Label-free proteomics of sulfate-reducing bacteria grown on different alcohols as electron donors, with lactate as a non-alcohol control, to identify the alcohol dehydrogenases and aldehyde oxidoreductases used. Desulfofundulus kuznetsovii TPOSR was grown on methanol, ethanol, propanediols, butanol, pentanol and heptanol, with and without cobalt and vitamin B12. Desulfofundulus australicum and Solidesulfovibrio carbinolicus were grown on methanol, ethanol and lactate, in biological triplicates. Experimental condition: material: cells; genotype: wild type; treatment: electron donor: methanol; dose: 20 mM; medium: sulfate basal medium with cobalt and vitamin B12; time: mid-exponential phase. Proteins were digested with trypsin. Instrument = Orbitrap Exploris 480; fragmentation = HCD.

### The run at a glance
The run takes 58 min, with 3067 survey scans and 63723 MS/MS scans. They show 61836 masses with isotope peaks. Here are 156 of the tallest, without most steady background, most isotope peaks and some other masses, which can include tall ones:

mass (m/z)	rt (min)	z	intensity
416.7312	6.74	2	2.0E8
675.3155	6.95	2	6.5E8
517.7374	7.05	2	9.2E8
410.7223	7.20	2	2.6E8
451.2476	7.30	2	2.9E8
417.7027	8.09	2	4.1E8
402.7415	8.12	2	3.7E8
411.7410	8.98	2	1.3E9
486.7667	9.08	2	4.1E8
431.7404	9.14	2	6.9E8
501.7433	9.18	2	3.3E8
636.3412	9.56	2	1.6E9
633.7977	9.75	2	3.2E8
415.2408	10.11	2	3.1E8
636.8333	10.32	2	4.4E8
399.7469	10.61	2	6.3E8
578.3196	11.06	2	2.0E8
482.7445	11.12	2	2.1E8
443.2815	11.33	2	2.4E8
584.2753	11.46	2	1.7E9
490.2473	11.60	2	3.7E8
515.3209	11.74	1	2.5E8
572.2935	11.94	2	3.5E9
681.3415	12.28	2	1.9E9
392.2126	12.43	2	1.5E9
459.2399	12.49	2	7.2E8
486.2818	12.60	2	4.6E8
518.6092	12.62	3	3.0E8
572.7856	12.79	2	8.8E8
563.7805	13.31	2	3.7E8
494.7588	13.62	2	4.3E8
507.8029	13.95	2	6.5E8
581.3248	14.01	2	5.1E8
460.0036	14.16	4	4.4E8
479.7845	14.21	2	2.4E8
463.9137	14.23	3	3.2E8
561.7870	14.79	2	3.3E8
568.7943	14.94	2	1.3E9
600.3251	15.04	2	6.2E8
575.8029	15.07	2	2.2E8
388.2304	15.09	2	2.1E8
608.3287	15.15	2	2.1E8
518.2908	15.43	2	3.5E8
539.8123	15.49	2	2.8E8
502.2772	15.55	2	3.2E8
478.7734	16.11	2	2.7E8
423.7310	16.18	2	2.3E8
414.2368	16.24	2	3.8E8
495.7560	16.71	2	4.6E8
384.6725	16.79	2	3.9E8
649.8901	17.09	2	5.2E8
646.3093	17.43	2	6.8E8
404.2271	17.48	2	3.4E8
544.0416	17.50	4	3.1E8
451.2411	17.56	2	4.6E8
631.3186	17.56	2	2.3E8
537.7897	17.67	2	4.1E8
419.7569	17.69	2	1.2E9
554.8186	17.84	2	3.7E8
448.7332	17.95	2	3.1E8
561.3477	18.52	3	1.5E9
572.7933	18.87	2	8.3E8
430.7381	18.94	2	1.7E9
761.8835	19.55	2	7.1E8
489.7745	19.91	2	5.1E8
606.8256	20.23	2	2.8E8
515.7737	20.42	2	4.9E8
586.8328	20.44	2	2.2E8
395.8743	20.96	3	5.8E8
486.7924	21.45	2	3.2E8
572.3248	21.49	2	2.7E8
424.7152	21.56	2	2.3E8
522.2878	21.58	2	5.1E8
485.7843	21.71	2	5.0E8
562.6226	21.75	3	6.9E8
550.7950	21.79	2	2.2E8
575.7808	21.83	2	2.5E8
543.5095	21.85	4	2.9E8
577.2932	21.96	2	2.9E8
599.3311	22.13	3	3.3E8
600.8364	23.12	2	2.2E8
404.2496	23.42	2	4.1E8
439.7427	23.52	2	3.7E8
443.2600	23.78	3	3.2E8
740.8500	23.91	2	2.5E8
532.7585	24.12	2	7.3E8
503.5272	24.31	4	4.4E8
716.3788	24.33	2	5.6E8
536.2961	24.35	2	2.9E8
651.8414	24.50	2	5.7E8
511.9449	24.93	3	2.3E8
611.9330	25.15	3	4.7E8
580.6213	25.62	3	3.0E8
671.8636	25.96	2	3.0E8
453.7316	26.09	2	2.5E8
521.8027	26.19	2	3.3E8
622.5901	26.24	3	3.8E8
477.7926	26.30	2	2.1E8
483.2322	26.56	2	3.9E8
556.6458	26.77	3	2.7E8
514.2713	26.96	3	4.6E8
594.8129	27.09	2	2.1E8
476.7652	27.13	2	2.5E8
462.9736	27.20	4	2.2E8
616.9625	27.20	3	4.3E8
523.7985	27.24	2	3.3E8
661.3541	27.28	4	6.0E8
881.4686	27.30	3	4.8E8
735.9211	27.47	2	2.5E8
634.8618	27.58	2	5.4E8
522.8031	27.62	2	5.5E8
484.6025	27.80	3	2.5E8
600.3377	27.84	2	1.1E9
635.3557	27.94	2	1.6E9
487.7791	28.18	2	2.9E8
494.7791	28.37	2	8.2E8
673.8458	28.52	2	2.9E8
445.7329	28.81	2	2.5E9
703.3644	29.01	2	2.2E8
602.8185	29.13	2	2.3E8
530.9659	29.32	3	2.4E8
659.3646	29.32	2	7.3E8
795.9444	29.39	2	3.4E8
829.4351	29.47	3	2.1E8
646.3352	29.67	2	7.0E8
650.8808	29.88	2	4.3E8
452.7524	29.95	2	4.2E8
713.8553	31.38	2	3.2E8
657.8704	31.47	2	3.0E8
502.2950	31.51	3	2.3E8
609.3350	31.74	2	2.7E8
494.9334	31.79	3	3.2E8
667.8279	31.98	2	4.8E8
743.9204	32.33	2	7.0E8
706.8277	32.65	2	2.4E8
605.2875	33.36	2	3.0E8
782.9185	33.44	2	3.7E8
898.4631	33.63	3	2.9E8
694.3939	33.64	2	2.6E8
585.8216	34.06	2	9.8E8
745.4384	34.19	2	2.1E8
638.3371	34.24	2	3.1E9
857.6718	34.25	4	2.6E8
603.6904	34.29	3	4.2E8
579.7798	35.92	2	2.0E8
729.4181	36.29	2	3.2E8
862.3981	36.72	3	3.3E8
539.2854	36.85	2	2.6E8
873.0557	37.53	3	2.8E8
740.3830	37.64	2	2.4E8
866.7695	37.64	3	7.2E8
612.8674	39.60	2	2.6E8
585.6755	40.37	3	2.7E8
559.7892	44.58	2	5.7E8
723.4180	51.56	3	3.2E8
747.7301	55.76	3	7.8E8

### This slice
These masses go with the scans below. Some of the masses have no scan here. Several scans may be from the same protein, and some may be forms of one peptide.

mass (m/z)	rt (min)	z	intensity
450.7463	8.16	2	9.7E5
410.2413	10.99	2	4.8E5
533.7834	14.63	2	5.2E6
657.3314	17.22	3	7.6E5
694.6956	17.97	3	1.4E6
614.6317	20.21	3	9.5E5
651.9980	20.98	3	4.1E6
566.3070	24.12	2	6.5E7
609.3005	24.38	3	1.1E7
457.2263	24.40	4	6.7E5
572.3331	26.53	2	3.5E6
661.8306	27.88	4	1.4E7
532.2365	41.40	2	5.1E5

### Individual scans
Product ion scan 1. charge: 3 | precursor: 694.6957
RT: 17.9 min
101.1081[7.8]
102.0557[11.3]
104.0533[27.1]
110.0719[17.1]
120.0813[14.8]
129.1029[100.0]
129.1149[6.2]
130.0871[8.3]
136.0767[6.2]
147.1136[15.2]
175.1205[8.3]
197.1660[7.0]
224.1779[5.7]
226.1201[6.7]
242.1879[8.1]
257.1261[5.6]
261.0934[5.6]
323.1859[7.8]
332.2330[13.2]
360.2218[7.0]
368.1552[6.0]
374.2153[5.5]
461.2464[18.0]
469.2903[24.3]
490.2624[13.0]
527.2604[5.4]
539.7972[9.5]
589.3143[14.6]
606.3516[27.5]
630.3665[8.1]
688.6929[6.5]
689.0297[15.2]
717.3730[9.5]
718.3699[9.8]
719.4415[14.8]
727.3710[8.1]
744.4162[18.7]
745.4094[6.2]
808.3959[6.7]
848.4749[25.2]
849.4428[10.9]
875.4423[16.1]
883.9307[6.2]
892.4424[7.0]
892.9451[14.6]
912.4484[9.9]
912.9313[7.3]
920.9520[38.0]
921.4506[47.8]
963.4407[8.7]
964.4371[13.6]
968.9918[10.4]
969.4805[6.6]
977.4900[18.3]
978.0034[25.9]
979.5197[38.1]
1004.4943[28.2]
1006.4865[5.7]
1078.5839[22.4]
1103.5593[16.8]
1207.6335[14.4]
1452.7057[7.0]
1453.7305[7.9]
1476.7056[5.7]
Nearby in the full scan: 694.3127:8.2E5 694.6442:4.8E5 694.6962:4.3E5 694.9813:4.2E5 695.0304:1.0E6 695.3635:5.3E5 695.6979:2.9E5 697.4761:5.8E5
Candidate: KLGPAYNMEVMEIHHGKK
Conf.: 0.99
Source protein: 4-hydroxy-tetrahydrodipicolinate reductase (dapB, A0A4P6HK22, Solidesulfovibrio carbinolicus)
Explained peaks: 129.1029 y1-H2O | 921.4506 y16^2 isotope | 979.5197 y8 | 920.9520 y16^2 | 1004.4943 b9 | 606.3516 y5 | 104.0533 imm M | 848.4749 y7 | 469.2903 y4 | 1078.5839 y9 | 744.4162 b7 | 977.4900 y17^2 | 110.0719 imm H | 1103.5593 b10 | 875.4423 b8 | 689.0297 precursor-NH3^3 | 147.1136 y1 | 719.4415 y6 | 892.9451 y15^2 isotope | 589.3143 y5-NH3 | 1207.6335 y10 | 332.2330 y3 | 490.2624 y8^2 | 102.0557 imm E | 968.9918 y17-NH3^2 | 912.4484 y16-NH3^2 | 539.7972 y9^2 | 130.0871 y1-NH3 | 727.3710 b7-NH3 | 242.1879 b2 | 630.3665 b6 | 323.1859 int. HGK | 101.1081 a1 | 892.4424 y15^2 | 1452.7057 y12 | 360.2218 y6^2 | 226.1201 int. GPA | 808.3959 y13^2 | 688.6929 precursor-H2O^3 | 136.0767 imm Y | 883.9307 y15-NH3^2 | 224.1779 b2-H2O | 261.0934 int. ME
Looks chimeric with: AGGAAQAGDGQSFDMQQSAQR, 3+, precursor 694.31. Ions: 175.1205 y1 | 257.1261 b4 | 374.2153 y3 | 461.2464 y4 | 527.2604 b7 | 717.3730 y6 | 963.4407 y8

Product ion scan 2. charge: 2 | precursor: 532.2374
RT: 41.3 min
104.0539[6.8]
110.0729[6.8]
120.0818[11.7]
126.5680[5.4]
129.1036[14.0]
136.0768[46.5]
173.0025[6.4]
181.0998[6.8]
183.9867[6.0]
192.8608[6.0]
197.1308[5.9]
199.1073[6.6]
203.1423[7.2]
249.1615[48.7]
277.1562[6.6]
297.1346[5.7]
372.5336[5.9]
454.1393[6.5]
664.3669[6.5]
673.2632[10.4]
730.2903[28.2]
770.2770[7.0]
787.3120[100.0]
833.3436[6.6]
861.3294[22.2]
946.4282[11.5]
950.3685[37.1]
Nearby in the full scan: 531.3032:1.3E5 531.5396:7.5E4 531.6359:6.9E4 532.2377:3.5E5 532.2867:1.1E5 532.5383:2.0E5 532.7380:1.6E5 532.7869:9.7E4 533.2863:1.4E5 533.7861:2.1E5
Candidate: LYNMADMLA and a sodium ion in place of a proton (+21.982 Da), position not fixed by the fragments
Conf.: 0.90
Source protein: 4-hydroxy-tetrahydrodipicolinate reductase (dapB, A0A4P6HK22, Solidesulfovibrio carbinolicus)
Explained peaks: 787.3120 y7 | 249.1615 a2 | 136.0768 imm Y | 950.3685 y8 | 730.2903 b6 | 861.3294 b7 | 673.2632 y6 | 203.1423 y2 | 770.2770 y7-NH3 | 104.0539 imm M | 277.1562 b2 | 454.1393 int. NMAD(+21.98)

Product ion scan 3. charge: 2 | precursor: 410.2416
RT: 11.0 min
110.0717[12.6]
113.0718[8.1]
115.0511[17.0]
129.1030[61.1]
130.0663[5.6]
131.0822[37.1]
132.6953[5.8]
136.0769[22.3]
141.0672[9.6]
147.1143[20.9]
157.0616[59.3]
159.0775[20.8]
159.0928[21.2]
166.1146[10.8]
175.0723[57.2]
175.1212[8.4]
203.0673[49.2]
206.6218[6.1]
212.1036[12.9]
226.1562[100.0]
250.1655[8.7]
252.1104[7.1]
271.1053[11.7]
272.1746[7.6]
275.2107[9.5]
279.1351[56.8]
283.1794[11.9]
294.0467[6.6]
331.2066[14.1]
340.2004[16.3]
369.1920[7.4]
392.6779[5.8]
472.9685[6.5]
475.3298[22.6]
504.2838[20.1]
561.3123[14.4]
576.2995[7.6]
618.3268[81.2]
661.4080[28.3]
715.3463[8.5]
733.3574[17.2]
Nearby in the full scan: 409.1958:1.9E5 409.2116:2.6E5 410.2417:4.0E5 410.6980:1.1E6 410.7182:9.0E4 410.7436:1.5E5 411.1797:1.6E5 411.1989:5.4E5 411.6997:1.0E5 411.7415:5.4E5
Candidate: GTWTVKK
Conf.: 0.90
Source protein: Pyridoxal 5'-phosphate synthase subunit PdxS (pdxS, A0A1M6LG50, Desulfofundulus thermosubterraneus)
Explained peaks: 129.1030 y1-H2O | 131.0822 a2 | 661.4080 y5 | 475.3298 y4 | 159.0928 imm W | 147.1143 y1 | 159.0775 b2 | 331.2066 y5^2 | 141.0672 b2-H2O | 275.2107 y2

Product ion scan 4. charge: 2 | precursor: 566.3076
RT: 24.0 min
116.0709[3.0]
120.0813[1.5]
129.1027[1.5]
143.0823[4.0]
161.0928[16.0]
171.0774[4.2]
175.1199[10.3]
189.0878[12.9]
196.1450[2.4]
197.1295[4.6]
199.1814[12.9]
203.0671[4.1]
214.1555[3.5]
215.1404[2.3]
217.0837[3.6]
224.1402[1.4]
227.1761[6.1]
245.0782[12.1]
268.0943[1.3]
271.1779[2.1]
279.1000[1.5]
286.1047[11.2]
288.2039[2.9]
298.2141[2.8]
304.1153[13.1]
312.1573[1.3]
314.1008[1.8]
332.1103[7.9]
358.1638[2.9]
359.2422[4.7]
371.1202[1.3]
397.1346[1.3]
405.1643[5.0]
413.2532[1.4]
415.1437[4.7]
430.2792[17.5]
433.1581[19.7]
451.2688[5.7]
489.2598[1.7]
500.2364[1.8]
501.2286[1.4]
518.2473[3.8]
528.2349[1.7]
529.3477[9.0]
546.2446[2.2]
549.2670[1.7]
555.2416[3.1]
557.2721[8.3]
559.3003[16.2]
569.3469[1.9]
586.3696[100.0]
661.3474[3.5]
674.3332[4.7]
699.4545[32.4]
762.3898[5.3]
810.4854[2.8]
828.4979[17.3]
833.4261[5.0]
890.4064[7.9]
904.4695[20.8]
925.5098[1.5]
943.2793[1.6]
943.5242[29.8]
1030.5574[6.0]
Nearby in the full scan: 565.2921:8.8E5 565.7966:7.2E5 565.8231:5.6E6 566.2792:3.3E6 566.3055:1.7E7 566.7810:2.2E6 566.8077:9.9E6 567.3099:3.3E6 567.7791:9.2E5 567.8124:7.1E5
Candidate: TSDEIGVAALR
Conf.: 0.99
Source protein: 4-hydroxy-tetrahydrodipicolinate reductase (dapB, A0A4P6HK22, Solidesulfovibrio carbinolicus)
Explained peaks: 586.3696 y6 | 699.4545 y7 | 943.5242 y9 | 433.1581 b4 | 430.2792 y4 | 828.4979 y8 | 161.0928 a2 | 304.1153 b3 | 189.0878 b2 | 245.0782 int. DE | 286.1047 b3-H2O | 175.1199 y1 | 529.3477 y5 | 332.1103 int. SDE | 1030.5574 y10 | 405.1643 a4 | 415.1437 b4-H2O | 359.2422 y3 | 171.0774 b2-H2O | 203.0671 int. SD | 143.0823 int. AA | 518.2473 a5 | 217.0837 int. DE-CO | 358.1638 int. DEI | 288.2039 y2 | 810.4854 y8-H2O | 546.2446 b5 | 271.1779 y2-NH3 | 569.3469 y6-NH3 | 314.1008 int. SDE-H2O | 528.2349 b5-H2O | 925.5098 y9-H2O | 413.2532 y4-NH3
Looks chimeric with: IIAATTAAGWR, 2+, precursor 565.82. Ions: 227.1761 b2 | 298.2141 b3 | 489.2598 y4 | 661.3474 y6 | 762.3898 y7 | 833.4261 y8 | 904.4695 y9

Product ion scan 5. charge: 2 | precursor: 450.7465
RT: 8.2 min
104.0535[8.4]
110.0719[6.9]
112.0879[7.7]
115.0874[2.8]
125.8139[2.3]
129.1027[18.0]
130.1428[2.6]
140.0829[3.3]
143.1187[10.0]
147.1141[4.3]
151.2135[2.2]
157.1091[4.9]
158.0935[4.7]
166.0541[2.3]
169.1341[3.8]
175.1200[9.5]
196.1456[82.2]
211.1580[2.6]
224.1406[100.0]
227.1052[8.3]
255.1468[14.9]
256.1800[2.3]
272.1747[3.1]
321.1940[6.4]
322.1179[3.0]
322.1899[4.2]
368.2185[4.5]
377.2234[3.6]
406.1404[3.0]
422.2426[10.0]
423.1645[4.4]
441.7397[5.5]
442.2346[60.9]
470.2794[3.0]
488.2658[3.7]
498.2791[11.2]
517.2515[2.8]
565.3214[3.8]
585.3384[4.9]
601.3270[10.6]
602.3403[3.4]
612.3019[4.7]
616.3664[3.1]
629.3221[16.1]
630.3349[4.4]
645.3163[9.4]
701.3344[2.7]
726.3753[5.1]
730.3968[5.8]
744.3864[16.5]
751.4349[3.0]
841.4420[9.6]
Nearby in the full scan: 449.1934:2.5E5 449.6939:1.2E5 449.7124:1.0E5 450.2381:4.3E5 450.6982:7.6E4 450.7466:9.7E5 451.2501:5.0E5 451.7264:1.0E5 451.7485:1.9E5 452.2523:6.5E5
Candidate: RVQNMPR
Conf.: 0.99
Source protein: Pyridoxal 5'-phosphate synthase subunit PdxS (pdxS, A0A1M6LG50, Desulfofundulus thermosubterraneus)
Explained peaks: 442.2346 precursor-NH3^2 | 744.3864 y6 | 629.3221 b5 | 255.1468 y2-NH3 | 498.2791 b4 | 601.3270 a5 | 175.1200 y1 | 645.3163 y5 | 104.0535 imm M | 112.0879 imm R-NH3 | 441.7397 precursor-H2O^2 | 726.3753 b6 | 157.1091 y1-H2O | 158.0935 y1-NH3 | 272.1747 y2 | 256.1800 b2

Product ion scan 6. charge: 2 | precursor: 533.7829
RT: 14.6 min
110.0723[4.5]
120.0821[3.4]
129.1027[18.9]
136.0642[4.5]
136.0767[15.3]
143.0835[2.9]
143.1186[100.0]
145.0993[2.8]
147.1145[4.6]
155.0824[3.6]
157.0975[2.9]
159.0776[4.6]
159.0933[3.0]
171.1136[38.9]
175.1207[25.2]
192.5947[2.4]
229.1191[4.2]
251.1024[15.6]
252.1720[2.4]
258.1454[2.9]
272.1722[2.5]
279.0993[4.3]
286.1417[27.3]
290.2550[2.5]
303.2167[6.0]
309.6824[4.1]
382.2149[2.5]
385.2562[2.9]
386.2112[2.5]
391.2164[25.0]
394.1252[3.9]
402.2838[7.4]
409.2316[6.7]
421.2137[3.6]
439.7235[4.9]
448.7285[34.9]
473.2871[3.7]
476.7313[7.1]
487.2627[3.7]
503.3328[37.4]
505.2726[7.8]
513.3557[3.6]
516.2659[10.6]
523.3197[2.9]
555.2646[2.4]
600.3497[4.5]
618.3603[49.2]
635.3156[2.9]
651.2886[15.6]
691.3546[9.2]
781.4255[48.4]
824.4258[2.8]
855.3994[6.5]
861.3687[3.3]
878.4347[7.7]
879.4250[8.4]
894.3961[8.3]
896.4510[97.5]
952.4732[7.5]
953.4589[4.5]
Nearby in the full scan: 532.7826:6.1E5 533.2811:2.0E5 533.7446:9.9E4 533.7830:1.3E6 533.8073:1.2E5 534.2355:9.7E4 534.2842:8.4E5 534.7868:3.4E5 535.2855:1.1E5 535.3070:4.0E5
Candidate: GLDYDTVKR
Conf.: 0.99
Source protein: 4-hydroxy-tetrahydrodipicolinate reductase (dapB, A0A4P6HK22, Solidesulfovibrio carbinolicus)
Explained peaks: 143.1186 a2 | 896.4510 y7 | 618.3603 y5 | 781.4255 y6 | 171.1136 b2 | 503.3328 y4 | 448.7285 y7^2 | 286.1417 b3 | 175.1207 y1 | 391.2164 y6^2 | 251.1024 int. DY-CO | 136.0767 imm Y | 879.4250 y7-NH3 | 505.2726 y8^2 | 878.4347 y7-H2O | 402.2838 y3 | 303.2167 y2 | 439.7235 y7-H2O^2 | 600.3497 y5-H2O | 279.0993 int. DY | 229.1191 int. LD | 309.6824 y5^2 | 394.1252 int. DYD | 258.1454 a3 | 385.2562 y3-NH3 | 382.2149 y6-H2O^2 | 252.1720 y4^2

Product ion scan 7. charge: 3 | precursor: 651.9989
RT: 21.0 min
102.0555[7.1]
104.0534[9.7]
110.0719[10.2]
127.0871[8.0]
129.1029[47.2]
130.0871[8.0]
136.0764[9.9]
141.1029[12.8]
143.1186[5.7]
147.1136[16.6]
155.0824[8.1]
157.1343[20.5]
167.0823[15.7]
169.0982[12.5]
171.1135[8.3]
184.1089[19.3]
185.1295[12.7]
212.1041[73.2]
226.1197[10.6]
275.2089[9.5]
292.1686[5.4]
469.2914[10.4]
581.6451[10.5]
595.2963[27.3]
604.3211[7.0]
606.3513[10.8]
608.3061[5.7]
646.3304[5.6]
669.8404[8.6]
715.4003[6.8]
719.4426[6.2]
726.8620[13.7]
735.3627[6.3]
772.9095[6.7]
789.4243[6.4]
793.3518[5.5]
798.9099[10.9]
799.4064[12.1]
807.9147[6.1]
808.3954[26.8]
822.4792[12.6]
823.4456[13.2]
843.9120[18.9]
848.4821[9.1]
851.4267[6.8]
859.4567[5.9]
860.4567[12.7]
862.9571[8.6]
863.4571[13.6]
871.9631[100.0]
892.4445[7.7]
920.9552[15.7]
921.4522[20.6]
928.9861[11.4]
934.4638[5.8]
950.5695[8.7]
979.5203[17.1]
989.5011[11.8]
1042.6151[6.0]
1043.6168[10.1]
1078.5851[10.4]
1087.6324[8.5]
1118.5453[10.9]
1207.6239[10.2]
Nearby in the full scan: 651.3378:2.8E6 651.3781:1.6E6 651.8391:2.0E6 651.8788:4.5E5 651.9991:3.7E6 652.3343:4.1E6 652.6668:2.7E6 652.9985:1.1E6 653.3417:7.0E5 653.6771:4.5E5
Relative to scan 1, the neutral mass is about 128.09 Da lighter. Recurring here: that scan's y6, y7, y8, y9, y10, y13^2, y15^2 and y16^2.
Candidate: LGPAYNMEVMEIHHGKK
Conf.: 0.99
Source protein: 4-hydroxy-tetrahydrodipicolinate reductase (dapB, A0A4P6HK22, Solidesulfovibrio carbinolicus)
Explained peaks: 129.1029 y1-H2O | 595.2963 y15^3 | 808.3954 y13^2 | 921.4522 y16^2 isotope | 843.9120 y14^2 | 979.5203 y8 | 147.1136 y1 | 920.9552 y16^2 | 726.8620 y12^2 | 606.3513 y5 | 226.1197 int. GPA | 469.2914 y4 | 1078.5851 y9 | 110.0719 imm H | 1207.6239 y10 | 136.0764 imm Y | 104.0534 imm M | 275.2089 y2 | 848.4821 y7 | 669.8404 y11^2 | 171.1135 b2 | 130.0871 y1-NH3 | 892.4445 y15^2 | 102.0555 imm E | 604.3211 y10^2 | 719.4426 y6 | 143.1186 a2 | 646.3304 precursor-NH3^3

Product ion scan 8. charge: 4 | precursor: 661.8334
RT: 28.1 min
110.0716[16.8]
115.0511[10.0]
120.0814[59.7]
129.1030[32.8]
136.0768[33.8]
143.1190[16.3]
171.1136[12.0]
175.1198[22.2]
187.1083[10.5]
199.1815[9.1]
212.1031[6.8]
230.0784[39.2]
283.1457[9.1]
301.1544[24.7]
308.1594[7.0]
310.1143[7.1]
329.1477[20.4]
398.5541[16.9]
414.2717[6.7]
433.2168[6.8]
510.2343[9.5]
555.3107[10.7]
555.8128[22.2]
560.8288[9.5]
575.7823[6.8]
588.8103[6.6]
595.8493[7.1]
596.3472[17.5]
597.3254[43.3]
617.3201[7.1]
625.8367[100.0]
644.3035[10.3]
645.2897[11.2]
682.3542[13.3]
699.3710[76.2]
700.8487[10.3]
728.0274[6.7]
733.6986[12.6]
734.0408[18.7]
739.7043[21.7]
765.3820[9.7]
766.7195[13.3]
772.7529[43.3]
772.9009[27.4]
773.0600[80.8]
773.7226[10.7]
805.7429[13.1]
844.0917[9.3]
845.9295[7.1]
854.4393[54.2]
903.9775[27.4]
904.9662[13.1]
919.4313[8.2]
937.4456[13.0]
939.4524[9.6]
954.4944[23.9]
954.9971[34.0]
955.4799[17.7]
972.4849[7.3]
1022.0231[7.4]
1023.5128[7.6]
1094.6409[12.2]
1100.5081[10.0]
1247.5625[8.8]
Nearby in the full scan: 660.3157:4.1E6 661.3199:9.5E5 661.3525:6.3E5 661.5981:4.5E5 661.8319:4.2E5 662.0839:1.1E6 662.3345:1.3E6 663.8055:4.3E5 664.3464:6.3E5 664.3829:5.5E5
Candidate: GGDVVGDHTVYFFGPGERIEVTHR
Conf.: 0.99
Source protein: 4-hydroxy-tetrahydrodipicolinate reductase (dapB, A0A4P6HK22, Solidesulfovibrio carbinolicus)
Explained peaks: 625.8367 y11^2 | 699.3710 y12^2 | 120.0814 imm F | 854.4393 y14^2 | 597.3254 y10^2 | 230.0784 b3 | 954.9971 y16^2 isotope | 136.0768 imm Y | 903.9775 y15^2 | 772.9009 y13^2 | 301.1544 a4 | 954.4944 y16^2 | 175.1198 y1 | 739.7043 y19^3 | 329.1477 b4 | 398.5541 y10^3 | 110.0716 imm H | 682.3542 y17^3 | 805.7429 y21^3 | 937.4456 b10 | 1100.5081 b11 | 115.0511 b2 | 844.0917 y22^3 | 919.4313 b10-H2O | 617.3201 y11-NH3^2 | 845.9295 y14-NH3^2 | 310.1143 int. GDH | 212.1031 int. GPG | 588.8103 y10-NH3^2

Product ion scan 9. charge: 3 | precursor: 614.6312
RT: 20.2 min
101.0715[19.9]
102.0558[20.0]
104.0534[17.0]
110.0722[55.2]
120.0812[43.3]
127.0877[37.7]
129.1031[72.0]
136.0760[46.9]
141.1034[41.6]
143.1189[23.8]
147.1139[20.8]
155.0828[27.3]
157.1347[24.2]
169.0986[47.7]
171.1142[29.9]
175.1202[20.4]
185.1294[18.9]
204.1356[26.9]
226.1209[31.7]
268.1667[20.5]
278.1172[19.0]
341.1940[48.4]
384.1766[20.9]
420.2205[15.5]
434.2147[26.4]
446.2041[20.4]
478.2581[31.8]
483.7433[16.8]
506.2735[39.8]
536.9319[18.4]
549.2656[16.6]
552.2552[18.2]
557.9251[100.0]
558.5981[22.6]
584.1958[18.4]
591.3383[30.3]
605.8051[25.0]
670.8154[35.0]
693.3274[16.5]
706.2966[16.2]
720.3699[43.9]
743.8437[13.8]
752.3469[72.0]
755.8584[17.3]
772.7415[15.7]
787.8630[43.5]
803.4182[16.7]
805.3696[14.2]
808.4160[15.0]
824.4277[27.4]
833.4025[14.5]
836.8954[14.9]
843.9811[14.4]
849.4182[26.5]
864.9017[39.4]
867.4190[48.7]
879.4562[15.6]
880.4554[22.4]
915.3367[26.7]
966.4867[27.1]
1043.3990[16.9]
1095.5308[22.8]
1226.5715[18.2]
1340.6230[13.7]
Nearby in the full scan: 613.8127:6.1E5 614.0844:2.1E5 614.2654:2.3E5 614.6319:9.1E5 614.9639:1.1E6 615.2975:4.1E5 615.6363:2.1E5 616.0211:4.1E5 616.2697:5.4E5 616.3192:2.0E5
Compared with scan 7, this peptide measures about 112.10 Da lighter. The peaks in common include scan 7's b2 and y1. Moved by the same mass, divided by the ion's charge: that scan's y8 to 867.4190 (y7 here), y9 to 966.4867 (y8 here), y10 to 1095.5308 (y9 here), y12^2 to 670.8154 (y11^2 here), y13^2 to 752.3469 (y12^2 here).
Candidate: LGPAYNMEVM(+15.99)EIHHGK
Conf.: 0.99
Source protein: 4-hydroxy-tetrahydrodipicolinate reductase (dapB, A0A4P6HK22, Solidesulfovibrio carbinolicus)
Explained peaks: 557.9251 y14^3 | 129.1031 y1-H2O | 752.3469 y12^2 | 110.0722 imm H | 867.4190 y7 | 341.1940 y3 | 169.0986 int. PA | 136.0760 imm Y | 787.8630 y13^2 | 141.1034 int. PA-CO | 864.9017 y15^2 | 127.0877 int. GP-CO | 670.8154 y11^2 | 478.2581 y4 | 226.1209 int. GPA | 591.3383 y5 | 171.1142 b2 | 155.0828 int. GP | 966.4867 y8 | 204.1356 y2 | 849.4182 y7-H2O | 434.2147 y7^2 | 143.1189 a2 | 1095.5308 y9 | 147.1139 y1 | 268.1667 b3 | 446.2041 int. PAYN | 102.0558 imm E | 278.1172 int. YN | 1226.5715 y10 | 755.8584 y13-CH4SO^2 | 104.0534 imm M | 483.7433 y8^2 | 803.4182 y7-CH4SO | 1340.6230 y11

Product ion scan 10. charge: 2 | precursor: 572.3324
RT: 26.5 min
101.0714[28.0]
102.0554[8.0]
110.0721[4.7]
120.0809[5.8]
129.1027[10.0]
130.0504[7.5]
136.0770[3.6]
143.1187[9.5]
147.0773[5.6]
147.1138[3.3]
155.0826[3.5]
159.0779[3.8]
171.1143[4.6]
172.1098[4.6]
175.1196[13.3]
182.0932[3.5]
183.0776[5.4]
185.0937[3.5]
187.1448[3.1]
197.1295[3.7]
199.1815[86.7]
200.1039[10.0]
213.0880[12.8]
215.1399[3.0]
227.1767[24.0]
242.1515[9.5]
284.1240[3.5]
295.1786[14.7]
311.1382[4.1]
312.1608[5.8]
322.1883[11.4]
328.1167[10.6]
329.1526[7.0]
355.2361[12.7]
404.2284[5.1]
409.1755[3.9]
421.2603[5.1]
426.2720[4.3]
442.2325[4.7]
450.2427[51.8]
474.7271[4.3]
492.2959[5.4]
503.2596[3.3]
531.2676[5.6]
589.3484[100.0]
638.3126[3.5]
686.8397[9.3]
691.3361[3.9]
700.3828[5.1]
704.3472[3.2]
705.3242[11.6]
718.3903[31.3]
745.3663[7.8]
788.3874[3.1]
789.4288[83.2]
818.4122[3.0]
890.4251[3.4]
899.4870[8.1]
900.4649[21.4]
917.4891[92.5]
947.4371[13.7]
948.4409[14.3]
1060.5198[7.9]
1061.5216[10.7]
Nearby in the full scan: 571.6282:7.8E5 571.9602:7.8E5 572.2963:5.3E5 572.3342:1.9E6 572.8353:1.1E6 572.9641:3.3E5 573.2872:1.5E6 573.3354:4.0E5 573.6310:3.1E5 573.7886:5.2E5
Candidate: LIQAEPAVFR
Conf.: 0.99
Source protein: 4-hydroxy-tetrahydrodipicolinate reductase (dapB, A0A4P6HK22, Solidesulfovibrio carbinolicus)
Explained peaks: 589.3484 y5 | 917.4891 y8 | 199.1815 a2 | 789.4288 y7 | 450.2427 y8-H2O^2 | 718.3903 y6 | 101.0714 imm Q | 227.1767 b2 | 900.4649 y8-NH3 | 295.1786 y5^2 | 175.1196 y1 | 355.2361 b3 | 322.1883 y2 | 200.1039 int. QA | 143.1187 int. AV-CO | 242.1515 int. IQ | 102.0554 imm E | 120.0809 imm F | 492.2959 y4 | 421.2603 y3 | 700.3828 y6-H2O | 404.2284 y3-NH3 | 442.2325 int. IQAE | 172.1098 int. QA-CO | 171.1143 int. AV | 426.2720 b4

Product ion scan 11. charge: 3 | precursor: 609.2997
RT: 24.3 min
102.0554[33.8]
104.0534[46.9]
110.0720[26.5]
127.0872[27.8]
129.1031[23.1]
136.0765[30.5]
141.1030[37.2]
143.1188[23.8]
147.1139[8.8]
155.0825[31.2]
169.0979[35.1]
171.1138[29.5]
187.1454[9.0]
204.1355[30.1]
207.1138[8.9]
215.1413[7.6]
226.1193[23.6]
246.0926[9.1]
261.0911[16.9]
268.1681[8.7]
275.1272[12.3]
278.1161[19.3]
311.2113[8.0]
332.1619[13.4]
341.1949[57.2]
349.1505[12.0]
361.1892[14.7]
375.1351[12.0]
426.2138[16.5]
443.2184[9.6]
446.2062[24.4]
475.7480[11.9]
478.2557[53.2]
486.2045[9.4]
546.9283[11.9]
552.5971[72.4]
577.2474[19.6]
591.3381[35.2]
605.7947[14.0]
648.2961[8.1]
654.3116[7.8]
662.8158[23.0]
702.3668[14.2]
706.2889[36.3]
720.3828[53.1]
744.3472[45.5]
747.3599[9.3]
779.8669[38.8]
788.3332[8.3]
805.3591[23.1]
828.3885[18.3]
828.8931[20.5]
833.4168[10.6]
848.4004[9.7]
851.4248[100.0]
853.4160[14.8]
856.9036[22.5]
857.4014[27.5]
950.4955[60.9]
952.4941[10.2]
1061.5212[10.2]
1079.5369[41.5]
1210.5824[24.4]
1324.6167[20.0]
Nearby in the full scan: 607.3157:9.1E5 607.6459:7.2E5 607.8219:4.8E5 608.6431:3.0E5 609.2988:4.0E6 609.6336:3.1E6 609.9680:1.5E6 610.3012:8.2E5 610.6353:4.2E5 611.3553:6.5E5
Relative to scan 9, this peptide measures about 15.99 Da lighter. Recurring here: that scan's b2, b3, y1, y2, y3, y4 and y5. Shifted by that mass, divided by the ion's charge: that scan's y7 to 851.4248, y7^2 to 426.2138, y8 to 950.4955, y8^2 to 475.7480, y9 to 1079.5369.
Candidate: LGPAYNMEVMEIHHGK
Conf.: 0.99
Source protein: 4-hydroxy-tetrahydrodipicolinate reductase (dapB, A0A4P6HK22, Solidesulfovibrio carbinolicus)
Explained peaks: 851.4248 y7 | 552.5971 y14^3 | 950.4955 y8 | 341.1949 y3 | 478.2557 y4 | 720.3828 y6 | 104.0534 imm M | 744.3472 y12^2 | 1079.5369 y9 | 779.8669 y13^2 | 141.1030 int. PA-CO | 706.2889 int. PAYNME | 591.3381 y5 | 169.0979 int. PA | 102.0554 imm E | 155.0825 int. GP | 136.0765 imm Y | 204.1355 y2 | 171.1138 b2 | 127.0872 int. GP-CO | 857.4014 y15^2 isotope | 110.0720 imm H | 1210.5824 y10 | 446.2062 int. PAYN | 143.1188 a2 | 226.1193 int. GPA | 129.1031 y1-H2O | 662.8158 y11^2 | 856.9036 y15^2 | 828.8931 y14^2 isotope | 1324.6167 y11 | 577.2474 int. PAYNM | 278.1161 int. YN | 828.3885 y14^2 | 261.0911 int. ME | 426.2138 y7^2 | 702.3668 y6-H2O | 605.7947 y10^2 | 332.1619 int. PAY | 275.1272 int. HH | 349.1505 int. AYN | 375.1351 int. NME | 475.7480 y8^2 | 833.4168 y7-H2O | 1061.5212 y9-H2O | 747.3599 b7 | 246.0926 int. NM | 147.1139 y1 | 268.1681 b3

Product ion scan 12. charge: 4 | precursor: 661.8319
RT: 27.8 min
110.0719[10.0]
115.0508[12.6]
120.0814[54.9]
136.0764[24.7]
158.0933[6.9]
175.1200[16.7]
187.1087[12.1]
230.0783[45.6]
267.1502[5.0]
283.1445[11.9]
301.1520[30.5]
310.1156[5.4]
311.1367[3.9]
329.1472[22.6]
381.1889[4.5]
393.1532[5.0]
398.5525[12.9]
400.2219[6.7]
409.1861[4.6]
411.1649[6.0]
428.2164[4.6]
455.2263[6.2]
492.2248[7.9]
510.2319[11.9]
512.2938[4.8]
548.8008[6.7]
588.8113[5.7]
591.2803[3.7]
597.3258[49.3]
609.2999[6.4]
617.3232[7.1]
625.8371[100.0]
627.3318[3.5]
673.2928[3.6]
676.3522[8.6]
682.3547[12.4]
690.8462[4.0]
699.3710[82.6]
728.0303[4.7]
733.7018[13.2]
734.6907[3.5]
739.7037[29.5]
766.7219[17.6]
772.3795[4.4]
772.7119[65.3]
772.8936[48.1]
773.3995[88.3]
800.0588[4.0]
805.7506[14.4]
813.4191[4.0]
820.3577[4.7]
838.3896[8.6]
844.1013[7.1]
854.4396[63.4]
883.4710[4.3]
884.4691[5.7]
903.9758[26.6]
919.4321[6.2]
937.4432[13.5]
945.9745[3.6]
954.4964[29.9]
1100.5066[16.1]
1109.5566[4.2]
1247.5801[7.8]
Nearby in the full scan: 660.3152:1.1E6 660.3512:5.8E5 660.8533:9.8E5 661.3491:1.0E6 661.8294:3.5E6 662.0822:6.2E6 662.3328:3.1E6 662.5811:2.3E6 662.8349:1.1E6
The same precursor as scan 8 and at about the same time. Shared peaks include that scan's y11^2, y12^2, y14^2, y15^2, y16^2, y17^3, y19^3 and y21^3.
Candidate: GGDVVGDHTVYFFGPGERIEVTHR
Conf.: 0.99
Source protein: 4-hydroxy-tetrahydrodipicolinate reductase (dapB, A0A4P6HK22, Solidesulfovibrio carbinolicus)
Explained peaks: 625.8371 y11^2 | 699.3710 y12^2 | 854.4396 y14^2 | 120.0814 imm F | 597.3258 y10^2 | 230.0783 b3 | 301.1520 a4 | 954.4964 y16^2 | 739.7037 y19^3 | 903.9758 y15^2 | 136.0764 imm Y | 329.1472 b4 | 175.1200 y1 | 1100.5066 b11 | 805.7506 y21^3 | 937.4432 b10 | 398.5525 y10^3 | 115.0508 b2 | 682.3547 y17^3 | 110.0719 imm H | 1247.5801 b12 | 617.3232 y11-NH3^2 | 158.0933 y1-NH3 | 400.2219 a5 | 548.8008 y9^2 | 919.4321 b10-H2O | 411.1649 int. GDHT | 588.8113 y10-NH3^2 | 310.1156 int. GDH | 512.2938 y4 | 820.3577 b9-H2O | 428.2164 b5 | 409.1861 int. VGDH | 311.1367 b4-H2O

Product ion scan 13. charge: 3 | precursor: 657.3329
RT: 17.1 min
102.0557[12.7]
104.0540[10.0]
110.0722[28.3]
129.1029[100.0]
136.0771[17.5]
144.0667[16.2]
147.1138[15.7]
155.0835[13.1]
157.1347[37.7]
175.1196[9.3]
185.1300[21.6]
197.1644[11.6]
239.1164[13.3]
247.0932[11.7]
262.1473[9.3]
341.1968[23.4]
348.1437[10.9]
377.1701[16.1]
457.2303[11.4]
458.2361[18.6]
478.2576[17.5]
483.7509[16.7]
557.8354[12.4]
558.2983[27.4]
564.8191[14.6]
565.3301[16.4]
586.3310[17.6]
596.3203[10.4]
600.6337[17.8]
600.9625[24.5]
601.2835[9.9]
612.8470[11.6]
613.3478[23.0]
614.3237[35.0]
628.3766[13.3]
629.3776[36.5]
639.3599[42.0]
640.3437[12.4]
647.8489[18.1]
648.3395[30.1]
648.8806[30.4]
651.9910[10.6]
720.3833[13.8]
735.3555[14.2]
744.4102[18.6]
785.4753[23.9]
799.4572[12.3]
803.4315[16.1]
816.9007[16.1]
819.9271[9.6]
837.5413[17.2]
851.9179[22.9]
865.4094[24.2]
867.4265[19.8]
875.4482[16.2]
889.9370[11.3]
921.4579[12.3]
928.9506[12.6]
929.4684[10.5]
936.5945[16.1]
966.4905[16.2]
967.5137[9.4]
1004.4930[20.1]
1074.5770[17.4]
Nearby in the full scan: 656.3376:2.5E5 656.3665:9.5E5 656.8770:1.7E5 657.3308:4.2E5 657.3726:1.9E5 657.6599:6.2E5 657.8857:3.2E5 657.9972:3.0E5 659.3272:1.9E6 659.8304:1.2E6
Compared with scan 9, the neutral mass is about 128.11 Da heavier. The peaks in common include that scan's y1, y3, y4, y7, y8 and y8^2.
Candidate: KLGPAYNMEVM(+15.99)EIHHGK
Conf.: 0.99
Source protein: 4-hydroxy-tetrahydrodipicolinate reductase (dapB, A0A4P6HK22, Solidesulfovibrio carbinolicus)
Explained peaks: 129.1029 y1-H2O | 110.0722 imm H | 341.1968 y3 | 613.3478 b6-NH3 | 1004.4930 b9 | 867.4265 y7 | 744.4102 b7 | 478.2576 y4 | 136.0771 imm Y | 483.7509 y8^2 | 966.4905 y8 | 875.4482 b8 | 147.1138 y1 | 720.3833 y6 | 102.0557 imm E | 921.4579 y16^2 | 104.0540 imm M

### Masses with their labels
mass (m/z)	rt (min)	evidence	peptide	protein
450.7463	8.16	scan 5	RVQNMPR	pdxS
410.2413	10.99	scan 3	GTWTVKK	pdxS
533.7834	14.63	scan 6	GLDYDTVKR	dapB
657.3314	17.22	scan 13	KLGPAYNMEVM(+15.99)EIHHGK	dapB
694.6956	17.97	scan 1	KLGPAYNMEVMEIHHGKK	dapB
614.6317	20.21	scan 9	LGPAYNMEVM(+15.99)EIHHGK	dapB
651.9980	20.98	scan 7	LGPAYNMEVMEIHHGKK	dapB
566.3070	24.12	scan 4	TSDEIGVAALR	dapB
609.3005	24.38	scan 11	LGPAYNMEVMEIHHGK	dapB
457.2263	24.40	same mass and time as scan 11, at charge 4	LGPAYNMEVMEIHHGK	dapB
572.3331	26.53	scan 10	LIQAEPAVFR	dapB
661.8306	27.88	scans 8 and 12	GGDVVGDHTVYFFGPGERIEVTHR	dapB
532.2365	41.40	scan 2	LYNMADMLA + a sodium ion in place of a proton (+21.982 Da) (site open)	dapB

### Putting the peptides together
- Scans 1, 2, 4, 6, 7, 8, 9, 10, 11, 12 and 13: 9 peptides of 4-hydroxy-tetrahydrodipicolinate reductase (dapB, A0A4P6HK22, Solidesulfovibrio carbinolicus). These scans cover residues 22-31, 138-155, 175-183, 194-228 and 254-262 of its 262 residues.
- Scans 3 and 5: 2 peptides of Pyridoxal 5'-phosphate synthase subunit PdxS (pdxS, A0A1M6LG50, Desulfofundulus thermosubterraneus). These scans cover residues 5-11 and 173-179 of its 294 residues.